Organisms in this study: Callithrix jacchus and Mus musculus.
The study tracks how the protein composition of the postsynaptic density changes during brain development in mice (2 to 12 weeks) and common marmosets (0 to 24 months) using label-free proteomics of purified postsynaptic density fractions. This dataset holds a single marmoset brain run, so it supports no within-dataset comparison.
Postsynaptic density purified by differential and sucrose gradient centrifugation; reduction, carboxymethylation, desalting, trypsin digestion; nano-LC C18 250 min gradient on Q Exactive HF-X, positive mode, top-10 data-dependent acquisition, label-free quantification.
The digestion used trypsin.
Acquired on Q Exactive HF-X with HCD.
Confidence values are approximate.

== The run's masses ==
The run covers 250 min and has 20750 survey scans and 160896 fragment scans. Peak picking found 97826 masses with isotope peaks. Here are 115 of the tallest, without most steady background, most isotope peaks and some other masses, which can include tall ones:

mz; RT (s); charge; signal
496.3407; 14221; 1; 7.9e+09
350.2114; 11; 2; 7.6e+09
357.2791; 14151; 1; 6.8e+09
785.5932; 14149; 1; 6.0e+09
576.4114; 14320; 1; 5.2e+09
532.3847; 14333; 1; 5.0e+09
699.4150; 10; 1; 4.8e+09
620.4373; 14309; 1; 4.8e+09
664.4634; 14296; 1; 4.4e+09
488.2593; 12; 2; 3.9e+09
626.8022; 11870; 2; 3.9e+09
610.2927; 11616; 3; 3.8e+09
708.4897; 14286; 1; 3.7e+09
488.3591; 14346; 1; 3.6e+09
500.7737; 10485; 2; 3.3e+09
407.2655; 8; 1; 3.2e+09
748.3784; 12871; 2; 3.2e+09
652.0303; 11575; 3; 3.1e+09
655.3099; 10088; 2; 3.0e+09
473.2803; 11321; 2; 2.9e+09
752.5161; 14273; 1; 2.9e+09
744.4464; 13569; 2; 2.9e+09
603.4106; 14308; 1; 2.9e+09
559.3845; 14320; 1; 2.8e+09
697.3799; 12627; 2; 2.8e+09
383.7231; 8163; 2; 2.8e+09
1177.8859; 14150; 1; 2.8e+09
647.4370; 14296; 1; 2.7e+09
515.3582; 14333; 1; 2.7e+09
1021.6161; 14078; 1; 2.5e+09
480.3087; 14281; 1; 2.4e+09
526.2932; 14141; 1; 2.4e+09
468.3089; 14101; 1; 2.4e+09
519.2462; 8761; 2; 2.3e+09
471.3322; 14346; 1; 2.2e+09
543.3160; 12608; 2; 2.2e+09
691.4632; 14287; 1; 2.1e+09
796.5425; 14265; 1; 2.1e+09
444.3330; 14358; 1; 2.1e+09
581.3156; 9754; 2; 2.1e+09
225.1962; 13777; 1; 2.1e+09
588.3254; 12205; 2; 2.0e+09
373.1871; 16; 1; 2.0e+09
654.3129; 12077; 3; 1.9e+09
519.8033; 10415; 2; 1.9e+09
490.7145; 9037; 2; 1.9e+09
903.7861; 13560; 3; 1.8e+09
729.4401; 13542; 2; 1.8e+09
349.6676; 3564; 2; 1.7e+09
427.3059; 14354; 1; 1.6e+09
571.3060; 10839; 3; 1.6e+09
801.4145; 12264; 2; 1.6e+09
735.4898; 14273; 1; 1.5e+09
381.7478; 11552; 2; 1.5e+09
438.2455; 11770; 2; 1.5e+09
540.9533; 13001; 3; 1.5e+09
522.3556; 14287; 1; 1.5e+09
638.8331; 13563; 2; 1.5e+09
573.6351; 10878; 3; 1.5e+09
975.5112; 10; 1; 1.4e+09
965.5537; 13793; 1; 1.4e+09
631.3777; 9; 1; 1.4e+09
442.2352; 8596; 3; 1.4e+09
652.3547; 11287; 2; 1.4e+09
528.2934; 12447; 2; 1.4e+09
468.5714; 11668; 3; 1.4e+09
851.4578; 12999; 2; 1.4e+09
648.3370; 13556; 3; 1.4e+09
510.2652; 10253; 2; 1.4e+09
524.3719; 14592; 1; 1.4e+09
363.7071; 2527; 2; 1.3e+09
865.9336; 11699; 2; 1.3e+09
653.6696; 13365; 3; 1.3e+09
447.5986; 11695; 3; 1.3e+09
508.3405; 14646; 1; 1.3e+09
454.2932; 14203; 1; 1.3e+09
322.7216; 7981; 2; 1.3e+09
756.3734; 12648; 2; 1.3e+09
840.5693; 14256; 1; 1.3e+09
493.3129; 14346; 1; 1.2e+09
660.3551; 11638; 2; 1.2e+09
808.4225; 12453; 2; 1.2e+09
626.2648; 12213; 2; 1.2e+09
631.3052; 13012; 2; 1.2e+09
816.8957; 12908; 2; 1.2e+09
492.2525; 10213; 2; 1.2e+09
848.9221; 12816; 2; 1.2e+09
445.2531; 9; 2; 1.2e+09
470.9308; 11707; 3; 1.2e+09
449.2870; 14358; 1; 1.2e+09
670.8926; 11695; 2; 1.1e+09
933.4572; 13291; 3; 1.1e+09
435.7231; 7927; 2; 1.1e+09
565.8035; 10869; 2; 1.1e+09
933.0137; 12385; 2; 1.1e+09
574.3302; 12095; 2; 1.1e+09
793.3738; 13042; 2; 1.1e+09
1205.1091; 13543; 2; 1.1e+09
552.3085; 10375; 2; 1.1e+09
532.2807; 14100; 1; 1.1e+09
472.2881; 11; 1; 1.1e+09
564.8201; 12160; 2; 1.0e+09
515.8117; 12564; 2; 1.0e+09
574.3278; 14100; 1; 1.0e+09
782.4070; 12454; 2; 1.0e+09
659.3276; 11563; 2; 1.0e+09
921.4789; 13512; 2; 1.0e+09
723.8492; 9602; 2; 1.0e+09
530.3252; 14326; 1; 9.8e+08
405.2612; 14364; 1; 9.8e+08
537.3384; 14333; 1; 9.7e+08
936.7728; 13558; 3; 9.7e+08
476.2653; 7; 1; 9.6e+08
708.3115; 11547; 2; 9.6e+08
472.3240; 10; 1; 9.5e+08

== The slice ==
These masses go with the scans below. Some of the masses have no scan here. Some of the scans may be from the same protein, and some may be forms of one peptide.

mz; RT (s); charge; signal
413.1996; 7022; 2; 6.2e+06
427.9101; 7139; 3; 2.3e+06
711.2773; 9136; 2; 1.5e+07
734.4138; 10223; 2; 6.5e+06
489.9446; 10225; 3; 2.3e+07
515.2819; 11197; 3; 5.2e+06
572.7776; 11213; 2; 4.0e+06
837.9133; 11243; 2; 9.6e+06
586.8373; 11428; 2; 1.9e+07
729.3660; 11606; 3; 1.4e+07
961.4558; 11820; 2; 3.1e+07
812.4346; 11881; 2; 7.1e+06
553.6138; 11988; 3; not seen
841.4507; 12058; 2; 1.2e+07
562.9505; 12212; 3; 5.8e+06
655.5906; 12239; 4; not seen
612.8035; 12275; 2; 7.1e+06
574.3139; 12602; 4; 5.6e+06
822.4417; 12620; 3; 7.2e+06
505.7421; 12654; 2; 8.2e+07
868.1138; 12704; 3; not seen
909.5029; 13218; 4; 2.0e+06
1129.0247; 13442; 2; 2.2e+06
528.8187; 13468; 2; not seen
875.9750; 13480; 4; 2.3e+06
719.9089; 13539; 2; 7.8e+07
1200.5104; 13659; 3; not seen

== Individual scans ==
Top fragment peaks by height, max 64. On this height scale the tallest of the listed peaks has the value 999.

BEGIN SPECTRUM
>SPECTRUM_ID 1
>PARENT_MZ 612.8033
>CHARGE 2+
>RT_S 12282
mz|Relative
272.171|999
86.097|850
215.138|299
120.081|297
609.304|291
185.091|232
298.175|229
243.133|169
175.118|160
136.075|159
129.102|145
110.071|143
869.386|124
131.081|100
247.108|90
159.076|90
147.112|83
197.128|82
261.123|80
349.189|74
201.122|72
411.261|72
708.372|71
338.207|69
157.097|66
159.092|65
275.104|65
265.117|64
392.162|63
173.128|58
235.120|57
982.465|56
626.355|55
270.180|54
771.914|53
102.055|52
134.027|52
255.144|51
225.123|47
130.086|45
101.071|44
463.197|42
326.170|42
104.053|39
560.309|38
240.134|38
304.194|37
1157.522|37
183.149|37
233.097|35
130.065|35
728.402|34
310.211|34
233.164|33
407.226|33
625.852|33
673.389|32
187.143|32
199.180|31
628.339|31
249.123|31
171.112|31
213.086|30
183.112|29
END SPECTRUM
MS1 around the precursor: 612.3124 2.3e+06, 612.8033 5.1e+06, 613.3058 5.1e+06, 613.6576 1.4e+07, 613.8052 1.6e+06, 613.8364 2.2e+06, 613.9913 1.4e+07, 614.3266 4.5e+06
Ranked matches:
  EIIC[+58.0055]VPYMAK (prob. 50%)
  ELIC[+58.0055]VPYMAK (prob. 50%)
Leucine and isoleucine cannot be told apart here.
Protein: Ankyrin 2 (ANK2, A0A2R8MG44) (or a close relative)
Peak identities, assuming the first: 86.097 [imm L/I]; 102.055 [a1]; 104.053 [imm M]; 129.102 [y1-H2O]; 130.086 [y1-NH3]; 136.075 [imm Y]; 147.112 [y1]; 201.122 [y2-NH3]; 215.138 [a2]; 225.123 [b2-H2O]; 243.133 [b2]; 338.207 [b3-H2O]; 349.189 [y3]; 392.162 [int PYM]; 463.197 [int PYMA]; 609.304 [y5]; 708.372 [y6]; 869.386 [y7]; 982.465 [y8]

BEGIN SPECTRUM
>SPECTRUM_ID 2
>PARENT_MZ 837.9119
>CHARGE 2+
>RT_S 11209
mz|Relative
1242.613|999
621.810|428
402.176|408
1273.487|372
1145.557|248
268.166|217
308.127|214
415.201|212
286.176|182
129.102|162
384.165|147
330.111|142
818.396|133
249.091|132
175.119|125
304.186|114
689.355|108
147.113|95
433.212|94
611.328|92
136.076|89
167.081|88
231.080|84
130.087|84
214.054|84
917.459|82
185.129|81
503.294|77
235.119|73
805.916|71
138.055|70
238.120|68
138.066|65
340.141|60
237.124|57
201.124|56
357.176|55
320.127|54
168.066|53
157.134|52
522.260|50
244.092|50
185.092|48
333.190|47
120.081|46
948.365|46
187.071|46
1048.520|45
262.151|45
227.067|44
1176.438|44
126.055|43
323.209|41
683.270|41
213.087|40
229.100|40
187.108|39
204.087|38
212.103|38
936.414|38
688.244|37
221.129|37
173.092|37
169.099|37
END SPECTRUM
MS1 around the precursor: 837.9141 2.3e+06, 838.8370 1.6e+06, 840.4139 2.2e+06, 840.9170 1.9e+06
Ranked matches:
  LATM[+15.9949]PPMVEGEGLASR (prob. 99%)
Protein: Ankyrin 2 (ANK2, A0A2R8MG44)
Peak identities: 157.134 [a2]; 173.092 [int AT]; 175.119 [y1]; 185.129 [b2]; 187.071 [int EG]; 229.100 [int PM]; 231.080 [int TM[+15.9949]-H2O]; 244.092 [int GEG]; 249.091 [int TM[+15.9949]]; 262.151 [y2]; 268.166 [b3-H2O]; 286.176 [b3]; 320.127 [int ATM[+15.9949]]; 333.190 [y3]; 357.176 [int GEGL]; 415.201 [b4-H2O]; 433.212 [b4]; 503.294 [y5]; 621.810 [y12++]; 689.355 [y7]; 805.916 [precursor-CH4SO++]; 818.396 [y8]; 917.459 [y9]; 1048.520 [y10]; 1145.557 [y11]; 1242.613 [y12]

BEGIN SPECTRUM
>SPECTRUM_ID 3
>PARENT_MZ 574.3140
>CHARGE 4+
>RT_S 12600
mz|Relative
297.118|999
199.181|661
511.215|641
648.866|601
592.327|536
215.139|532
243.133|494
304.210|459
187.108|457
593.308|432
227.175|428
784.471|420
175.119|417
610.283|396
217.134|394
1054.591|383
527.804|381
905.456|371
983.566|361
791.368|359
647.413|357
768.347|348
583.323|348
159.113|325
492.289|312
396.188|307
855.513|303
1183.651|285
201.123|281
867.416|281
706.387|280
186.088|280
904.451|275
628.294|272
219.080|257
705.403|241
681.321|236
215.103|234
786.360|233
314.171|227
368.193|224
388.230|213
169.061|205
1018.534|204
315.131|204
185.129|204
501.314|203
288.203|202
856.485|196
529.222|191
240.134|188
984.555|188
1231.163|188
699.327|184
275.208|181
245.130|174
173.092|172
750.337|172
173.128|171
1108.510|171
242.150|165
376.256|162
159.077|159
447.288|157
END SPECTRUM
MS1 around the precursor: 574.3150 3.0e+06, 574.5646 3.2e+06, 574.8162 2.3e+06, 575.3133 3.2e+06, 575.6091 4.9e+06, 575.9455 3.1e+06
Ranked matches:
  EGQVDVASVLLEAGAAHSLATKK (prob. 99%)
Protein: Ankyrin 2 (ANK2, A0A2R8MG44)
Peak identities: 159.077 [a2]; 159.113 [int SV-CO]; 169.061 [b2-H2O]; 173.092 [int AT]; 173.128 [int SL-CO]; 185.129 [int LA]; 186.088 [int GQ]; 187.108 [int SV]; 199.181 [int LL-CO]; 201.123 [int SL]; 215.103 [int VD]; 215.139 [int LE-CO]; 227.175 [int LL]; 243.133 [int LE]; 275.208 [y2]; 297.118 [b3-H2O]; 314.171 [int VDV]; 315.131 [b3]; 376.256 [y3]; 396.188 [b4-H2O]; 447.288 [y4]; 492.289 [y10++]; 511.215 [b5-H2O]; 527.804 [y11++]; 529.222 [b5]; 583.323 [y12-H2O++]; 592.327 [y12++]; 610.283 [b6-H2O]; 628.294 [b6]; 647.413 [y6]; 648.866 [y13++]; 681.321 [b7-H2O]; 699.327 [b7]; 705.403 [y14++]; 768.347 [b8-H2O]; 784.471 [y7]; 786.360 [b8]; 855.513 [y8]; 867.416 [b9-H2O]; 983.566 [y10]; 1054.591 [y11]; 1183.651 [y12]

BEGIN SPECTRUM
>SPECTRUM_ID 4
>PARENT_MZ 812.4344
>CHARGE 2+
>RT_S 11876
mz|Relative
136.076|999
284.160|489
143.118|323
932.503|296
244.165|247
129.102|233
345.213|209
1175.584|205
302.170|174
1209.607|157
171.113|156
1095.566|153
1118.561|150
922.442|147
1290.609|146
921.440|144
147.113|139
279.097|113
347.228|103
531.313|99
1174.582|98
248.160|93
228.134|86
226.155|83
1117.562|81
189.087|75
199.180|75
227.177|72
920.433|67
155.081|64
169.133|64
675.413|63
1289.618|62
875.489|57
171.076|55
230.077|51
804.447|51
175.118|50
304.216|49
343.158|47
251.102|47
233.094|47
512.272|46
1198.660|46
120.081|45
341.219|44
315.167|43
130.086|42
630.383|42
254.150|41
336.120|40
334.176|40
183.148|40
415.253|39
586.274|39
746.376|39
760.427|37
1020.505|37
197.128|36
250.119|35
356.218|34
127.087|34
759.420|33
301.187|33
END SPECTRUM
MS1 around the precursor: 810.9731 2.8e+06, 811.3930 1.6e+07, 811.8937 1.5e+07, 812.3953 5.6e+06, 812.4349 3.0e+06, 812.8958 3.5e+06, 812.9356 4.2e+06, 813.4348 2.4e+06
Ranked matches:
  STLLNYGAETNIVTK (prob. 99%)
Protein: Ankyrin 2 (ANK2, A0A2R8MG44)
Peak identities: 129.102 [y1-H2O]; 130.086 [y1-NH3]; 136.076 [imm Y]; 147.113 [y1]; 171.076 [b2-H2O]; 189.087 [b2]; 199.180 [int LL-CO]; 227.177 [int LL]; 228.134 [int LN]; 248.160 [y2]; 284.160 [b3-H2O]; 302.170 [b3]; 341.219 [int LLN]; 347.228 [y3]; 415.253 [b4]; 512.272 [b5-NH3]; 804.447 [y7]; 875.489 [y8]; 932.503 [y9]; 1095.566 [y10]; 1209.607 [y11]

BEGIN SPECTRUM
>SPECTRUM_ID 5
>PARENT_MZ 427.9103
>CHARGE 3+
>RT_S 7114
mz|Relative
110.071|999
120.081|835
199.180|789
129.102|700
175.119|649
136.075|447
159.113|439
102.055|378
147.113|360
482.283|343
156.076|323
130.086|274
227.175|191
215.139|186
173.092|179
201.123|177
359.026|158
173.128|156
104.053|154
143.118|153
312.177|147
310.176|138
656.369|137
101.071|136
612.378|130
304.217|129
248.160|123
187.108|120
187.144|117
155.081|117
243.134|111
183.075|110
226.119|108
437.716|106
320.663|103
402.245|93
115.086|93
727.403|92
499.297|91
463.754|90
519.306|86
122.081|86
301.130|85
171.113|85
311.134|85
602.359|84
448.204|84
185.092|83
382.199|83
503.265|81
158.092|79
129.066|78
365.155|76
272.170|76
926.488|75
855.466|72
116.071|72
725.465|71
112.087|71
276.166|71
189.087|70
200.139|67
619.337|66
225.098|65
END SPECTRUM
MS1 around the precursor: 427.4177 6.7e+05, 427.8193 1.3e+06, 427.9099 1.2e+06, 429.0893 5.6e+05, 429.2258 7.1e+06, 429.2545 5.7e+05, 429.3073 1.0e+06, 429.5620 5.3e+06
Ranked matches:
  LLEAGAAHSLATK (prob. 99%)
Protein: Ankyrin 2 (ANK2, A0A2R8MG44)
Peak identities: 102.055 [imm E]; 110.071 [imm H]; 116.071 [y2-NH3++]; 129.102 [y1-H2O]; 130.086 [y1-NH3]; 147.113 [y1]; 199.180 [a2]; 227.175 [b2]; 248.160 [y2]; 463.754 [y10++]; 519.306 [y5]; 656.369 [y6]; 727.403 [y7]; 855.466 [y9]; 926.488 [y10]

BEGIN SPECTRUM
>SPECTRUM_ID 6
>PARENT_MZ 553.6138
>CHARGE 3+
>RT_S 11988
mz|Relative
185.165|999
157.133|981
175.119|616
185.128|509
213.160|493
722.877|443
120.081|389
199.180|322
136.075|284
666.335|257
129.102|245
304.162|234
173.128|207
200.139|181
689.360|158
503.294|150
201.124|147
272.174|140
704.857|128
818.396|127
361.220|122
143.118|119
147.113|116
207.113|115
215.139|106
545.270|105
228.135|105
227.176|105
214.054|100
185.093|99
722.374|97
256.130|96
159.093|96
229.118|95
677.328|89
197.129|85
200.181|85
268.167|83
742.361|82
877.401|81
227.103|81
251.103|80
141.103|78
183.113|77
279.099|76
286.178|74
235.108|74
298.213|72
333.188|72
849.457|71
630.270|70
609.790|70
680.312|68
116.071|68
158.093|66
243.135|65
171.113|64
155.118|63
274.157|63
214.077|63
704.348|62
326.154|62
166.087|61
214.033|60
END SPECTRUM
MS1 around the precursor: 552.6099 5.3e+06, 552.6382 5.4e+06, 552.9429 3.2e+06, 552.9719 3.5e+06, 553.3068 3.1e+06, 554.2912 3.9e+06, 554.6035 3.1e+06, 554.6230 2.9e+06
Against scan 2, this peptide measures about 15.99 Da lighter. The peaks in common include scan 2's b2, b3, y1, y3, y5, y7 and y8.
Ranked matches:
  LATMPPMVEGEGLASR (prob. 99%)
Protein: Ankyrin 2 (ANK2, A0A2R8MG44)
Peak identities: 157.133 [a2]; 158.093 [y1-NH3]; 175.119 [y1]; 185.128 [b2]; 268.167 [b3-H2O]; 286.178 [b3]; 326.154 [int MPP]; 333.188 [y3]; 503.294 [y5]; 689.360 [y7]; 742.361 [b7]; 818.396 [y8]

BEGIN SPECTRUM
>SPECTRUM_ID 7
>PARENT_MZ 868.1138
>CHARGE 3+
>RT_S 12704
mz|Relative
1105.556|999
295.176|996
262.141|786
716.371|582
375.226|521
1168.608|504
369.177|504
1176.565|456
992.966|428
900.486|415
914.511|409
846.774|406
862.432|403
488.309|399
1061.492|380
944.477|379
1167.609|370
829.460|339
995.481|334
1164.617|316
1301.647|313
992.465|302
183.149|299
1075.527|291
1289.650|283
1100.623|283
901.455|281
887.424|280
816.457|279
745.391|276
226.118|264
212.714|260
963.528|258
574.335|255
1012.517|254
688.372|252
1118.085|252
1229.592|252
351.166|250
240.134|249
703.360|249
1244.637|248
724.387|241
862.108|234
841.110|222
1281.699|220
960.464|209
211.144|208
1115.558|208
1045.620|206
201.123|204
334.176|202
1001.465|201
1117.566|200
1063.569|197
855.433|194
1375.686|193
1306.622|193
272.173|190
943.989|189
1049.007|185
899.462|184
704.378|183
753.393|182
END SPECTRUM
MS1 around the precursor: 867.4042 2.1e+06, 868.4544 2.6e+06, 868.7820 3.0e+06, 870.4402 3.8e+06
Ranked matches:
  [-17.0265]-QGVTPLHLASQEGHTDM[+15.9949]VTLLLDK (prob. 99%)
Protein: Ankyrin 2 (ANK2, A0A2R8MG44)
Peak identities: 183.149 [int PL-CO]; 201.123 [int VT]; 211.144 [int PL]; 240.134 [a3]; 262.141 [y2]; 351.166 [b4-H2O]; 369.177 [b4]; 375.226 [y3]; 488.309 [y4]; 716.371 [b7]; 829.460 [b8]; 846.774 [precursor-CH4SO+++]; 862.108 [precursor-H2O+++]; 862.432 [precursor-NH3+++]; 887.424 [y16++]; 900.486 [b9]; 943.989 [y17++]; 992.465 [b19-H2O++]; 992.966 [b19-NH3++]; 1001.465 [b19++]; 1012.517 [y18++]; 1049.007 [b20-H2O++]; 1063.569 [y9]; 1100.623 [y10-CH4SO]; 1105.556 [b21-H2O++]; 1117.566 [y20++]; 1164.617 [y10]; 1244.637 [b12]; 1301.647 [b13]

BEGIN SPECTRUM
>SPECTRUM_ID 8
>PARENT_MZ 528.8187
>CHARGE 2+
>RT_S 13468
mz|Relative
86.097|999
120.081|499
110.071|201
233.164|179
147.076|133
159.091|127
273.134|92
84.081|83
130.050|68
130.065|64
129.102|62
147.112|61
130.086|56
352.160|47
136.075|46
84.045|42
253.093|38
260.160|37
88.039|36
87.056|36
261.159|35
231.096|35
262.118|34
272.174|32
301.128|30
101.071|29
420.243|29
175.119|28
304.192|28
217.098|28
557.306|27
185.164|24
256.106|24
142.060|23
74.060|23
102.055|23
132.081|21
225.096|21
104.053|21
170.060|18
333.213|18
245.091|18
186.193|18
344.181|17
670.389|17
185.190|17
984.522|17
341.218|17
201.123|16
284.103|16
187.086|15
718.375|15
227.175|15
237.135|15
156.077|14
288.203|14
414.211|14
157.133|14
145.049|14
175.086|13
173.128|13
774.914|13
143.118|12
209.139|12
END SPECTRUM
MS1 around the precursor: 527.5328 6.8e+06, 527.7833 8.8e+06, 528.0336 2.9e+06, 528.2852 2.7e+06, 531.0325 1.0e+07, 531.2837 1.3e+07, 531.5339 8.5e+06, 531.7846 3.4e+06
Ranked matches: unknown

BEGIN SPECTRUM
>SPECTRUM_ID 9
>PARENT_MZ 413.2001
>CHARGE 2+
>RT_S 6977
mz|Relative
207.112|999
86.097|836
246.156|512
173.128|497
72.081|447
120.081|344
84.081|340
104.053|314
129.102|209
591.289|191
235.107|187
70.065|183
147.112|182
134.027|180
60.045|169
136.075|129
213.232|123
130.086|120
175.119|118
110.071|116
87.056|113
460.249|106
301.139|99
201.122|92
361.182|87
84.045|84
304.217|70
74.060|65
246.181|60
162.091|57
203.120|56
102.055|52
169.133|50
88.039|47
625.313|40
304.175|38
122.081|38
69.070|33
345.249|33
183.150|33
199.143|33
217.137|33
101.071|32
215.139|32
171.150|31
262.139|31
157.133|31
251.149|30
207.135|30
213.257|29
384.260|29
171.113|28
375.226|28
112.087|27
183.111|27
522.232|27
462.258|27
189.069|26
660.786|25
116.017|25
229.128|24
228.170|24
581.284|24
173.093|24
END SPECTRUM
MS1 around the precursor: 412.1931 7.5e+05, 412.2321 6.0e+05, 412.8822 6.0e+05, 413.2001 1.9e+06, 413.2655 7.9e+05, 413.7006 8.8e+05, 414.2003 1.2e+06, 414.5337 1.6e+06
Ranked matches:
  SFMVDAR (prob. 95%)
Protein: Ankyrin 2 (ANK2, A0A2R8MG44) (or a close relative)
Peak identities: 60.045 [a1]; 72.081 [imm V]; 88.039 [imm D]; 104.053 [imm M]; 112.087 [imm R-NH3]; 120.081 [imm F]; 175.119 [y1]; 207.112 [a2]; 229.128 [y2-NH3]; 235.107 [b2]; 246.156 [y2]; 361.182 [y3]; 460.249 [y4]; 591.289 [y5]

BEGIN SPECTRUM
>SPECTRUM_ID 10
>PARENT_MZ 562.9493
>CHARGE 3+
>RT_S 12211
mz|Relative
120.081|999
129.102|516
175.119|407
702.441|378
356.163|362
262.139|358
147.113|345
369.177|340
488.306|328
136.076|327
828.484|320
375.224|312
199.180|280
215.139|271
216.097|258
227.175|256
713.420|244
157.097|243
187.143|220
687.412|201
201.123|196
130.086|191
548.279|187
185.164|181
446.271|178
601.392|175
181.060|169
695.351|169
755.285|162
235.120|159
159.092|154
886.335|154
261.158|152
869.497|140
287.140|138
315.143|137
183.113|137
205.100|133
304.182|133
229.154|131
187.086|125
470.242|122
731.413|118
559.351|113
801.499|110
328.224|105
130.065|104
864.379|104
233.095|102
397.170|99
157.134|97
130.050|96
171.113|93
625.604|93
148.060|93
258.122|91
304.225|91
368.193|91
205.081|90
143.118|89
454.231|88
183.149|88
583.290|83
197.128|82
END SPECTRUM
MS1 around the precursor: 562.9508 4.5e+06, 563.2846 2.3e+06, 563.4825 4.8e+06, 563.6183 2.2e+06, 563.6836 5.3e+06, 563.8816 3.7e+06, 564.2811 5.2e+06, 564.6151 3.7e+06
Against scan 7, the neutral mass is about 915.49 Da lighter. Shared peaks include scan 7's y2, y3 and y4.
Ranked matches:
  SQEGHTDMVTLLLDK (prob. 99%)
Protein: Ankyrin 2 (ANK2, A0A2R8MG44)
Peak identities: 129.102 [y1-H2O]; 130.086 [y1-NH3]; 147.113 [y1]; 216.097 [b2]; 262.139 [y2]; 328.224 [int TLL]; 375.224 [y3]; 488.306 [y4]; 601.392 [y5]; 702.441 [y6]; 801.499 [y7]; 886.335 [b8]

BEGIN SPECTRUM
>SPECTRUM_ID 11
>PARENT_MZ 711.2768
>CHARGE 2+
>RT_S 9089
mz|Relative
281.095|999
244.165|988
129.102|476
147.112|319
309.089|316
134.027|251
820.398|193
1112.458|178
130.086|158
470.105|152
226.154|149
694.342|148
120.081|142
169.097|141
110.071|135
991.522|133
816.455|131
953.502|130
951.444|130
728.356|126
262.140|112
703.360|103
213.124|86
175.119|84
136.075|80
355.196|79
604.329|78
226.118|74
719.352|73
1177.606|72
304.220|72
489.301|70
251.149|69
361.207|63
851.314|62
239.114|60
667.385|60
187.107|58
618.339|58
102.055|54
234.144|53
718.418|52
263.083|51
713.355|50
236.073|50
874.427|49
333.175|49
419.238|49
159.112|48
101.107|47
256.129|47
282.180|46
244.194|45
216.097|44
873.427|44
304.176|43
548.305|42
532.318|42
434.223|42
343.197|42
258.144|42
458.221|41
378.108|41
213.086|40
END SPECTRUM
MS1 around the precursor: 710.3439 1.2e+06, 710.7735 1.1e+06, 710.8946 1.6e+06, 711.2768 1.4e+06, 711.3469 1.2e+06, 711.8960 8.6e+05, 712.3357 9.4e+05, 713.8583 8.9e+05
Ranked matches:
  C[+58.0055]FC[+58.0055]MTDDKVDK isolated at M+1 (prob. 99%)
Protein: Ankyrin 2 (ANK2, A0A2R8MG44)
Peak identities: 101.107 [imm K]; 120.081 [imm F]; 129.102 [y1-H2O]; 130.086 [y1-NH3]; 134.027 [a1]; 147.112 [y1]; 262.140 [y2]; 281.095 [a2]; 309.089 [b2]; 343.197 [y3-H2O]; 361.207 [y3]; 458.221 [int DDKV]; 470.105 [b3]; 489.301 [y4]; 604.329 [y5]; 719.352 [y6]; 820.398 [y7]; 951.444 [y8]; 1112.458 [y9]

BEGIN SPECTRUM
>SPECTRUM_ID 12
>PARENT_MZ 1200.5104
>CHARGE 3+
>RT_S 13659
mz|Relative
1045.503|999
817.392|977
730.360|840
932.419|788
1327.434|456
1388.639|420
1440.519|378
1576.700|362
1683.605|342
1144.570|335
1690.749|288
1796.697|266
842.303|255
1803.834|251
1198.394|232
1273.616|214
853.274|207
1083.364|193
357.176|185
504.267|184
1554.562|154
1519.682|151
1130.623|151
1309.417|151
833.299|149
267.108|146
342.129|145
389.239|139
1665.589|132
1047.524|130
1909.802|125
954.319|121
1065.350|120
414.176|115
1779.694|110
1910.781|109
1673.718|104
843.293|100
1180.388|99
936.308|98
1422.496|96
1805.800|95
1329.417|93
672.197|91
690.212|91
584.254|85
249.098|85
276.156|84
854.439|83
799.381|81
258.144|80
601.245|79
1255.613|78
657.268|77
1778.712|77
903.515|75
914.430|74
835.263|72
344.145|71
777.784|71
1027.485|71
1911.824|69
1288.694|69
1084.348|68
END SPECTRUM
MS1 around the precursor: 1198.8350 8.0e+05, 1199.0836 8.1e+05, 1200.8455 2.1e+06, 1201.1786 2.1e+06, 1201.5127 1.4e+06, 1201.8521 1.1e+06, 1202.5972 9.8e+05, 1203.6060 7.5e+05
Ranked matches:
  EHFC[+58.0055]DYTEDELNEILNGMDEVLDSPEDLEK (prob. 99%)
Protein: Ankyrin 2 (ANK2, A0A2R8MG44)
Peak identities: 249.098 [b2-H2O]; 258.144 [y2-H2O]; 267.108 [b2]; 276.156 [y2]; 342.129 [int PED]; 344.145 [int DEV]; 357.176 [y6-NH3++]; 389.239 [y3]; 414.176 [b3]; 504.267 [y4]; 584.254 [int PEDLE]; 672.197 [b5-H2O]; 690.212 [b5]; 730.360 [y6]; 777.784 [b12++]; 799.381 [y7-H2O]; 817.392 [y7]; 833.299 [b13-H2O++]; 835.263 [b6-H2O]; 842.303 [b13++]; 853.274 [b6]; 932.419 [y8]; 936.308 [b7-H2O]; 954.319 [b7]; 1027.485 [y9-H2O]; 1045.503 [y9]; 1065.350 [b8-H2O]; 1083.364 [b8]; 1144.570 [y10]; 1180.388 [b9-H2O]; 1198.394 [b9]; 1255.613 [y11-H2O]; 1273.616 [y11]; 1309.417 [b10-H2O]; 1327.434 [b10]; 1388.639 [y12]; 1422.496 [b11-H2O]; 1440.519 [b11]; 1519.682 [y13]; 1554.562 [b12]; 1576.700 [y14]; 1665.589 [b13-H2O]; 1673.718 [y15-NH3]; 1683.605 [b13]; 1690.749 [y15]; 1796.697 [b14]; 1803.834 [y16]; 1909.802 [b15]

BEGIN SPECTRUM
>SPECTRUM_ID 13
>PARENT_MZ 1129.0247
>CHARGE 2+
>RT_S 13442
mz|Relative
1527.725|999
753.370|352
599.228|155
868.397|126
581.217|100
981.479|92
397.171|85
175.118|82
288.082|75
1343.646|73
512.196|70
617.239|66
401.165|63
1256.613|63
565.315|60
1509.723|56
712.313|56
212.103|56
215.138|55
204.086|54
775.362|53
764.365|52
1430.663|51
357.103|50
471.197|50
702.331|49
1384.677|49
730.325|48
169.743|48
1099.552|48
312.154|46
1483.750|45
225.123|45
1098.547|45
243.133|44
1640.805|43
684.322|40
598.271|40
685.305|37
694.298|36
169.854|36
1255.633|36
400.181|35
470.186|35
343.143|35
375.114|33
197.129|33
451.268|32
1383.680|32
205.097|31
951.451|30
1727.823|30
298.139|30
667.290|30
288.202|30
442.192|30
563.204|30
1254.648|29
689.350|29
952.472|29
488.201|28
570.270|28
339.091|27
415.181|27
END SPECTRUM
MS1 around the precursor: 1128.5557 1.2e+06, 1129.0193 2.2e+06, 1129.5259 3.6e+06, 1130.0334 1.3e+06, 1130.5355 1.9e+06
Ranked matches:
  ELGDDSLPSSQFLDGMNYLR (prob. 99%)
Protein: Ankyrin 2 (ANK2, A0A2R8MG44)
Peak identities: 175.118 [y1]; 215.138 [a2]; 225.123 [b2-H2O]; 243.133 [b2]; 288.082 [int GDD]; 288.202 [y2]; 375.114 [int GDDS]; 397.171 [b4-H2O]; 400.181 [int PSSQ]; 401.165 [int LGDD]; 415.181 [b4]; 451.268 [y3]; 512.196 [b5-H2O]; 599.228 [b6-H2O]; 617.239 [b6]; 702.331 [a7]; 712.313 [b7-H2O]; 730.325 [b7]; 753.370 [y6]; 764.365 [y13++]; 868.397 [y7]; 981.479 [y8]; 1256.613 [y10]; 1343.646 [y11]; 1430.663 [y12]; 1509.723 [y13-H2O]; 1527.725 [y13]; 1640.805 [y14]

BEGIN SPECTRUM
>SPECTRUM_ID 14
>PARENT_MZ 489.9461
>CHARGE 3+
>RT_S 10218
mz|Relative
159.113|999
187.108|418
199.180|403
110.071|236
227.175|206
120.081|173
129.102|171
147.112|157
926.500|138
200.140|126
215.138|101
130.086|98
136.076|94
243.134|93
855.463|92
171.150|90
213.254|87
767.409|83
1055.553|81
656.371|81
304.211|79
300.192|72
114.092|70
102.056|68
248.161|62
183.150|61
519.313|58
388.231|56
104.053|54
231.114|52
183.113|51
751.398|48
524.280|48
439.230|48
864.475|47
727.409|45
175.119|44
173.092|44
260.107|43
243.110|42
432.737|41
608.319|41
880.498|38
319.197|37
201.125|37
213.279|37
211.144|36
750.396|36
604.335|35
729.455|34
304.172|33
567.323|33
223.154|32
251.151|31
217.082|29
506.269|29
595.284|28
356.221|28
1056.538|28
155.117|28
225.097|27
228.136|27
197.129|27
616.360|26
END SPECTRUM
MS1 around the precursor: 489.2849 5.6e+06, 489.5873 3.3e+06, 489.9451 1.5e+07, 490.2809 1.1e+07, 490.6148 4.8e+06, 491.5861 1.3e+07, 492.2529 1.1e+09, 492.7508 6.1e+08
Against scan 5, the neutral mass is about 186.11 Da heavier. Shared peaks include scan 5's y1, y2, y5, y6, y7, y9 and y10.
Ranked matches:
  SVLLEAGAAHSLATK (prob. 99%)
Protein: Ankyrin 2 (ANK2, A0A2R8MG44)
Peak identities: 102.056 [imm E]; 110.071 [imm H]; 129.102 [y1-H2O]; 130.086 [y1-NH3]; 147.112 [y1]; 159.113 [a2]; 173.092 [int AT]; 183.113 [int SL-H2O]; 187.108 [b2]; 199.180 [int LL-CO]; 201.125 [int SL]; 215.138 [int LE-CO]; 225.097 [int HS]; 227.175 [int LL]; 243.134 [int LE]; 248.161 [y2]; 300.192 [b3]; 319.197 [y3]; 356.221 [int LLE]; 519.313 [y5]; 656.371 [y6]; 727.409 [y7]; 855.463 [y9]; 926.500 [y10]; 1055.553 [y11]

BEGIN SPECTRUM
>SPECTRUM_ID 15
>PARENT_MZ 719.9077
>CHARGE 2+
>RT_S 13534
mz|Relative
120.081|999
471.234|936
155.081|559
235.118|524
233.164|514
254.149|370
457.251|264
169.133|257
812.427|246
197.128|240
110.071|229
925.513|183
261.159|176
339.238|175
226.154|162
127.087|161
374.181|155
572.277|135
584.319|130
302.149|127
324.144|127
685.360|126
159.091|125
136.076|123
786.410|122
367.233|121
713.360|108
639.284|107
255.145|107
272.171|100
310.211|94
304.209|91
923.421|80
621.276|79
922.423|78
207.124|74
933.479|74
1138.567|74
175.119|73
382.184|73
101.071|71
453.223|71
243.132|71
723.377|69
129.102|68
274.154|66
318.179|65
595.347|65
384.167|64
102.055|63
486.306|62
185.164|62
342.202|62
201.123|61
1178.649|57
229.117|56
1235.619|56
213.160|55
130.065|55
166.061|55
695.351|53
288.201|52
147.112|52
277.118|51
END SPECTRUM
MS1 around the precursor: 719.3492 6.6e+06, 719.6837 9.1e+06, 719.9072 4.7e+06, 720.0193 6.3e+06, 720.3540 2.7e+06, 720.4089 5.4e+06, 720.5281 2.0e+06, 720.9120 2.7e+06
Ranked matches:
  FLGPVIVEIPHFA (prob. 99%)
Protein: Ankyrin 2 (ANK2, A0A2R8MG44)
Peak identities: 102.055 [imm E]; 110.071 [imm H]; 120.081 [imm F]; 233.164 [a2]; 254.149 [int GPV]; 261.159 [b2]; 310.211 [int PVI]; 318.179 [b3]; 342.202 [int IVE]; 367.233 [int LGPV]; 374.181 [y3]; 382.184 [int PHF]; 453.223 [y4-H2O]; 471.234 [y4]; 584.319 [y5]; 695.351 [y6-H2O]; 713.360 [y6]; 812.427 [y7]; 925.513 [y8]; 1178.649 [y11]

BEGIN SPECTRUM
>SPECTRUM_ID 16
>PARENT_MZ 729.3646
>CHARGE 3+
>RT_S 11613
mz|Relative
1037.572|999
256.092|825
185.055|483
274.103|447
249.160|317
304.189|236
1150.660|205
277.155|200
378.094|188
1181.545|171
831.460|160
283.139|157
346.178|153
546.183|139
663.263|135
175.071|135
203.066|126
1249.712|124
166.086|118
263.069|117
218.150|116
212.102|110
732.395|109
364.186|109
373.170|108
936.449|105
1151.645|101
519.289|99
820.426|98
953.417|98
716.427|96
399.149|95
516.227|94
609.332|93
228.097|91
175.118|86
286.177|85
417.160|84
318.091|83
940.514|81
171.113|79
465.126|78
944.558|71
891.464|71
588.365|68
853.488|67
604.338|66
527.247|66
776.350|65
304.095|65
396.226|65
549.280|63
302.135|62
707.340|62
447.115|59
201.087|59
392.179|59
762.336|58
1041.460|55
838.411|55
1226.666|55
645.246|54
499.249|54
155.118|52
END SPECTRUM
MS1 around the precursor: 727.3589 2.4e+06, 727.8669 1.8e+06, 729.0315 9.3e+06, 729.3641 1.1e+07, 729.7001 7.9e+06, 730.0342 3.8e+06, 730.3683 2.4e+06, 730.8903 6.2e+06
Ranked matches:
  DSAVM[+15.9949]DDSVVIPSHQVSALAK isolated at M+1 (prob. 99%)
Protein: Ankyrin 2 (ANK2, A0A2R8MG44)
Peak identities: 171.113 [int AV]; 175.071 [a2]; 185.055 [b2-H2O]; 203.066 [b2]; 218.150 [y2]; 256.092 [b3-H2O]; 263.069 [int M[+15.9949]D]; 274.103 [b3]; 286.177 [y6-NH3++]; 302.135 [int DSV]; 318.091 [int DDS]; 373.170 [b4]; 378.094 [int M[+15.9949]DD]; 417.160 [int DDSV]; 465.126 [int M[+15.9949]DDS]; 519.289 [y10++]; 549.280 [int PSHQV]; 588.365 [y6]; 716.427 [y7]; 853.488 [y8]; 940.514 [y9]; 1037.572 [y10]; 1150.660 [y11]; 1249.712 [y12]

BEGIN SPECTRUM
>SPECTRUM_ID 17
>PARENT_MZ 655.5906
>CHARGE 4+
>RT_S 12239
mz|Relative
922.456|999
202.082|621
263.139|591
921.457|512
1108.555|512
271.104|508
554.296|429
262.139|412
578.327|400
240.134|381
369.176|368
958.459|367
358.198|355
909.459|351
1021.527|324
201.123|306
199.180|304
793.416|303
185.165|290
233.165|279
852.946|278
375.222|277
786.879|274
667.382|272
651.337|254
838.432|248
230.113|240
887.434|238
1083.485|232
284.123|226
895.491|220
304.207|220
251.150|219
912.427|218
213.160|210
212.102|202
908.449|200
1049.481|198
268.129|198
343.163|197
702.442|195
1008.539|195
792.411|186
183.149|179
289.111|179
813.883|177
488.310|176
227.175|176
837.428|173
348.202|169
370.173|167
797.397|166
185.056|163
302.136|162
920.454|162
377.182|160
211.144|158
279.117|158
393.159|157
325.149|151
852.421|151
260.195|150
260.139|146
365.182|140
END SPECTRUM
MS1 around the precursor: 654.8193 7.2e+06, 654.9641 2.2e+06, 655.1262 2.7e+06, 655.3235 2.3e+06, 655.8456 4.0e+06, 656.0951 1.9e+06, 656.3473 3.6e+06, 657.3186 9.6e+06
Relative to scan 7, the neutral mass is about 17.01 Da heavier. Recurring here: scan 7's y2, y3, y4 and y16++.
Ranked matches:
  QGVTPLHLASQEGHTDM[+15.9949]VTLLLDK (prob. 90%)
Protein: Ankyrin 2 (ANK2, A0A2R8MG44)
Peak identities: 262.139 [y2]; 268.129 [b3-NH3]; 358.198 [y3-NH3]; 369.176 [b4-NH3]; 375.222 [y3]; 488.310 [y4]; 578.327 [b6-H2O]; 651.337 [y11++]; 702.442 [y6]; 887.434 [y16++]; 1108.555 [y20-H2O++]

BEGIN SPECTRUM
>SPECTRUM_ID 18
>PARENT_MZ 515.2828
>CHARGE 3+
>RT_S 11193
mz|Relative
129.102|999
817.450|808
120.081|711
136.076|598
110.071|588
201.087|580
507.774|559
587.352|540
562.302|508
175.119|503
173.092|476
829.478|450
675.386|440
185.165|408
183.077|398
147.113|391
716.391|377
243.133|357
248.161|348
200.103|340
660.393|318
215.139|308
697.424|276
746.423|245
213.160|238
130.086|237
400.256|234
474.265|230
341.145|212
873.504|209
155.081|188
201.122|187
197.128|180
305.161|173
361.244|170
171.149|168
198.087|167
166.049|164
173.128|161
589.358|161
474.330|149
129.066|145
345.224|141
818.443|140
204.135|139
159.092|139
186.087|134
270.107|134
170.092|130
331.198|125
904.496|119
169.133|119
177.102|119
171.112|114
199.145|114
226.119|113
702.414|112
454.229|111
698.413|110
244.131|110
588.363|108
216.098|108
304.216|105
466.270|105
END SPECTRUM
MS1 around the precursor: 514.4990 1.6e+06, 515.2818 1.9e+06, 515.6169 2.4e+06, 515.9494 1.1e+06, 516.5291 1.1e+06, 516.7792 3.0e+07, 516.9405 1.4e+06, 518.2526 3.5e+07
Ranked matches:
  AQEDKVNVADILTK (prob. 99%)
Protein: Ankyrin 2 (ANK2, A0A2R8MG44)
Peak identities: 129.102 [y1-H2O]; 130.086 [y1-NH3]; 147.113 [y1]; 183.077 [b2-NH3]; 200.103 [b2]; 248.161 [y2]; 361.244 [y3]; 474.330 [y4]; 589.358 [y5]; 660.393 [y6]; 873.504 [y8]

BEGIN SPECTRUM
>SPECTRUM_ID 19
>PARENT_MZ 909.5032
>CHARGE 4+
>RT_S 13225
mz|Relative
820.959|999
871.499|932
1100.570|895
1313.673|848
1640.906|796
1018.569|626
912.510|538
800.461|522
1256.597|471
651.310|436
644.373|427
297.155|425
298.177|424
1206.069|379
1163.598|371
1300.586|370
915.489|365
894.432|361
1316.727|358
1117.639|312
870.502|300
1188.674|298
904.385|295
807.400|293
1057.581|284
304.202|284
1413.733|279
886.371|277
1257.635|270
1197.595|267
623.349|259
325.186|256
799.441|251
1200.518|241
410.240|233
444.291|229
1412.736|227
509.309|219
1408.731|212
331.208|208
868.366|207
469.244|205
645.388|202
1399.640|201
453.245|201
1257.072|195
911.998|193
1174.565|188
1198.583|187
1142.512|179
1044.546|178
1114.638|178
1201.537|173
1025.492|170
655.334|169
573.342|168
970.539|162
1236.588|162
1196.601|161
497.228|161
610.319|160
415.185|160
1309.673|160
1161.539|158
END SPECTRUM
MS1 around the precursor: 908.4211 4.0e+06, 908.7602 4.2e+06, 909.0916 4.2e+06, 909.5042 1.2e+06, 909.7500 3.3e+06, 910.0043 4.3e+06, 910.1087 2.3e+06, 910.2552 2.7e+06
Ranked matches:
  IKQDSNLIGPEGGVLSSTVVPQVQAVFPEGALTKR (prob. 90%)
Protein: Ankyrin 2 (ANK2, A0A2R8MG44)
Peak identities: 325.186 [int VPQ]; 453.245 [int PQVQ]; 623.349 [int PQVQAV]; 655.334 [b13++]; 799.441 [b7]; 820.959 [y15++]; 870.502 [y16++]; 871.499 [y8]; 912.510 [b8]; 970.539 [y18++]; 1018.569 [y9]; 1057.581 [y20++]; 1117.639 [y10]; 1188.674 [y11]; 1309.673 [b13]; 1316.727 [y12]; 1408.731 [b14]; 1640.906 [y15]

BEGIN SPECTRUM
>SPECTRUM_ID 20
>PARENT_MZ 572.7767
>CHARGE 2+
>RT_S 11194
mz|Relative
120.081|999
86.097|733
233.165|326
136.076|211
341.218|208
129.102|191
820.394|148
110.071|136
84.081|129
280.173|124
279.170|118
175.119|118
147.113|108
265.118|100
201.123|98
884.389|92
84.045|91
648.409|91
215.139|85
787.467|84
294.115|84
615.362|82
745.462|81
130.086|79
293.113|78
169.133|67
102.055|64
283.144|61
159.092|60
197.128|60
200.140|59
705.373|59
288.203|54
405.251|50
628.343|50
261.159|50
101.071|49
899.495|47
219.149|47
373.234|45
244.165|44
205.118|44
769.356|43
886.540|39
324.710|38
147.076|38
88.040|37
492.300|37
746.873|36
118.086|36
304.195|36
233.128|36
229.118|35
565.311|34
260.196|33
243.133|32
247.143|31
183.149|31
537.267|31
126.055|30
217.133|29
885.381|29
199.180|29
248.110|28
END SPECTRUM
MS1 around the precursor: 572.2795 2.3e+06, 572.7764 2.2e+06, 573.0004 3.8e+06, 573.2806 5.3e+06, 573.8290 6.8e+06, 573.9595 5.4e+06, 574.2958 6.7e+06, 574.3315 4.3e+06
Ranked matches:
  FLDGM[+15.9949]NYLR (prob. 55%)
  other (prob. 45%)
Protein: Ankyrin 2 (ANK2, A0A2R8MG44), if the peptide is right
Peak identities: 86.097 [imm L/I]; 88.040 [imm D]; 120.081 [imm F]; 136.076 [imm Y]; 175.119 [y1]; 201.123 [int LD-CO]; 229.118 [int LD]; 233.165 [a2]; 261.159 [b2]; 288.203 [y2]; 565.311 [y4]; 769.356 [y6]; 820.394 [y7-CH4SO]; 884.389 [y7]

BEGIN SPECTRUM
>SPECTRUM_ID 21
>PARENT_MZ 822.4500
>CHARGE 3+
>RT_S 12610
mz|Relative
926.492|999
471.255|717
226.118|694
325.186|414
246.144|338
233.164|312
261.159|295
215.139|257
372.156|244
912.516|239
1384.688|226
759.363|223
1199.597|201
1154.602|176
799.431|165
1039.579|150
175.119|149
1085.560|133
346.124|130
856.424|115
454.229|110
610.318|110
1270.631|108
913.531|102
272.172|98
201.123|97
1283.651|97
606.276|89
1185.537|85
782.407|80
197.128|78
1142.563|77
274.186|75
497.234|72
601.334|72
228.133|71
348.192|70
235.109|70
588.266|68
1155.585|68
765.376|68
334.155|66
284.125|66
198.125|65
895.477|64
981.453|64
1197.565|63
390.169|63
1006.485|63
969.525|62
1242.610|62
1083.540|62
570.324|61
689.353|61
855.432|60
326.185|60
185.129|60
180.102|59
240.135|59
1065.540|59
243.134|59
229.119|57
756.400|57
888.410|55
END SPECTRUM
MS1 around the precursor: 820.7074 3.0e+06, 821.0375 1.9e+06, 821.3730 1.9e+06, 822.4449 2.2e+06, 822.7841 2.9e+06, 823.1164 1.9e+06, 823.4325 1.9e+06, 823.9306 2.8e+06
Compared with scan 19, the neutral mass is about 1169.66 Da lighter. Shared peaks include scan 19's b7 and b8. Shifted by that mass: scan 19's y15 to 471.255 (y4 here).
Ranked matches:
  IKQDSNLIGPEGGVLSSTVVPQVQ (prob. 90%)
Protein: Ankyrin 2 (ANK2, A0A2R8MG44)
Peak identities: 228.133 [y2-H2O]; 229.119 [y2-NH3]; 246.144 [y2]; 284.125 [int GPE]; 325.186 [int VPQ]; 454.229 [y4-NH3]; 471.255 [y4]; 570.324 [y5]; 782.407 [b7-NH3]; 799.431 [b7]; 912.516 [b8]; 926.492 [y9-H2O]; 1039.579 [y10-H2O]

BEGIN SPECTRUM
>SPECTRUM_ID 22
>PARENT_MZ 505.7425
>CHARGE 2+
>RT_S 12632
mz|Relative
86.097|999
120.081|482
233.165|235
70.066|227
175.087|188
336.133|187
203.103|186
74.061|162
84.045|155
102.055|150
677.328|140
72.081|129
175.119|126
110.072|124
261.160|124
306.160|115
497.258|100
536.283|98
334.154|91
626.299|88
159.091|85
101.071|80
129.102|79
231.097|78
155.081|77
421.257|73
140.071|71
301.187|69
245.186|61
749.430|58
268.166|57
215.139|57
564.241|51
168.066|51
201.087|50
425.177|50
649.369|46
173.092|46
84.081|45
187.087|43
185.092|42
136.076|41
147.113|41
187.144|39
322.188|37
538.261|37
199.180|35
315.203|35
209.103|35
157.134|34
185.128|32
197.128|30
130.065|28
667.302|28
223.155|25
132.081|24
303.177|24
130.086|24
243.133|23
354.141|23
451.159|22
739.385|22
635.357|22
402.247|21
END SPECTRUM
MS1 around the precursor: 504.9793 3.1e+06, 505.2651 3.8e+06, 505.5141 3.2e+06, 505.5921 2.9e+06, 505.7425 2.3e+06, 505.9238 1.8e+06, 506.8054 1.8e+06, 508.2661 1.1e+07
Ranked matches:
  FWLIDC[+58.0055]R (prob. 99%)
Protein: Ankyrin 2 (ANK2, A0A2R8MG44)
Peak identities: 86.097 [imm L/I]; 120.081 [imm F]; 159.091 [imm W]; 175.119 [y1]; 306.160 [a2]; 334.154 [b2]; 336.133 [y2]; 451.159 [y3]; 564.241 [y4]; 677.328 [y5]
Probable second peptide in the scan: DTHALEQALDFVR (3+), giving 354.141 [b3]; 421.257 [y3]; 425.177 [b4]; 536.283 [y4]; 538.261 [b5]; 649.369 [y5]; 667.302 [b6]

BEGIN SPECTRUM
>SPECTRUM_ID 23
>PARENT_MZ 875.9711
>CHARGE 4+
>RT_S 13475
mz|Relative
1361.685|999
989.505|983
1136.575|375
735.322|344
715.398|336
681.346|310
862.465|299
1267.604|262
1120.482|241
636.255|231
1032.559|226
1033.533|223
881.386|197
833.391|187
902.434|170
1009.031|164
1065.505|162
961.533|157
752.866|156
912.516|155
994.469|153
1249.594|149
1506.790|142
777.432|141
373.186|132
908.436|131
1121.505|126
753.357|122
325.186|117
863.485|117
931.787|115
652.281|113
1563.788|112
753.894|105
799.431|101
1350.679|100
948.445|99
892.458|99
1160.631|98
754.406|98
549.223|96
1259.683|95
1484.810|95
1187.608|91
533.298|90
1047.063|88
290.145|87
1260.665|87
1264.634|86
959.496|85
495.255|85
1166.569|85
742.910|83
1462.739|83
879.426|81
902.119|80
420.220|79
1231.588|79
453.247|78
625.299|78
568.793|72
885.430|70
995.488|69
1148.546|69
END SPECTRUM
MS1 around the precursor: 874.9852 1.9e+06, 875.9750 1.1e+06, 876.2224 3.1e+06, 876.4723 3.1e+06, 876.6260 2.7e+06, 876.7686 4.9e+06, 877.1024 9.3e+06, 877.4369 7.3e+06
Ranked matches:
  IKQDSNLIGPEGGVLSSTVVPQVQAVFPEGALTK + a sodium ion in place of a proton (+21.982 Da) (site open) (prob. 40%)
  other (prob. 60%)
Protein: Ankyrin 2 (ANK2, A0A2R8MG44), if the peptide is right
Peak identities: 715.398 [y7]; 742.910 [y14++]; 799.431 [b7]; 862.465 [y8]; 912.516 [b8]; 959.496 [b19++]; 961.533 [y9]; 1009.031 [b20++]; 1160.631 [y11]; 1484.810 [y14]; 1506.790 [b29++]

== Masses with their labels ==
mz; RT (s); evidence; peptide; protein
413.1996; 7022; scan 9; SFMVDAR; ANK2 (or a close relative)
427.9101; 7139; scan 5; LLEAGAAHSLATK; ANK2
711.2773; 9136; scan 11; C[+58.0055]FC[+58.0055]MTDDKVDK isolated at M+1; ANK2
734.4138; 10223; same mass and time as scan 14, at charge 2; SVLLEAGAAHSLATK; ANK2
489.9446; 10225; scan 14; SVLLEAGAAHSLATK; ANK2
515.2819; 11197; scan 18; AQEDKVNVADILTK; ANK2
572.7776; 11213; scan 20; FLDGM[+15.9949]NYLR (uncertain); ANK2, if the peptide is right
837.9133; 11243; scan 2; LATM[+15.9949]PPMVEGEGLASR; ANK2
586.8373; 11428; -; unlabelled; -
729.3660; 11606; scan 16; DSAVM[+15.9949]DDSVVIPSHQVSALAK isolated at M+1; ANK2
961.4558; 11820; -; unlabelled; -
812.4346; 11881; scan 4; STLLNYGAETNIVTK; ANK2
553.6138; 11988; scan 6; LATMPPMVEGEGLASR; ANK2
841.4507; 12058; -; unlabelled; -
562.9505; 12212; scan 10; SQEGHTDMVTLLLDK; ANK2
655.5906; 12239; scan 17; QGVTPLHLASQEGHTDM[+15.9949]VTLLLDK; ANK2
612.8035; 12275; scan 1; EIIC[+58.0055]VPYMAK (I or L uncertain); ANK2 (or a close relative)
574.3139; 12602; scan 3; EGQVDVASVLLEAGAAHSLATKK; ANK2
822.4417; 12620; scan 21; IKQDSNLIGPEGGVLSSTVVPQVQ; ANK2
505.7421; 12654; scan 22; FWLIDC[+58.0055]R; ANK2
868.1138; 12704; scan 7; [-17.0265]-QGVTPLHLASQEGHTDM[+15.9949]VTLLLDK; ANK2
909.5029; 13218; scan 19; IKQDSNLIGPEGGVLSSTVVPQVQAVFPEGALTKR; ANK2
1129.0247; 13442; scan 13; ELGDDSLPSSQFLDGMNYLR; ANK2
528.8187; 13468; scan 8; unlabelled; -
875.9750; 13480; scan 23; IKQDSNLIGPEGGVLSSTVVPQVQAVFPEGALTK, carrying a sodium ion in place of a proton (+21.982 Da) at an undetermined site (only a guess); ANK2, if the peptide is right
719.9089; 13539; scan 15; FLGPVIVEIPHFA; ANK2
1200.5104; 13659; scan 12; EHFC[+58.0055]DYTEDELNEILNGMDEVLDSPEDLEK; ANK2

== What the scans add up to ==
- Scans 1, 2, 3, 4, 5, 6, 7, 9, 10, 11, 12, 13, 14, 15, 16, 17, 18, 19, 21 and 22: 18 peptides of Ankyrin 2 (ANK2, A0A2R8MG44). These scans cover residues 519-541, 592-630, 649-662, 815-834, 864-884, 917-923, 960-975, 986-998, 1020-1049, 1070-1104, 1212-1218, 1233-1242 and 1259-1269 of its 3962 residues. 2 of the peptides could also come from a close relative. Scans 20 and 23 may belong here too.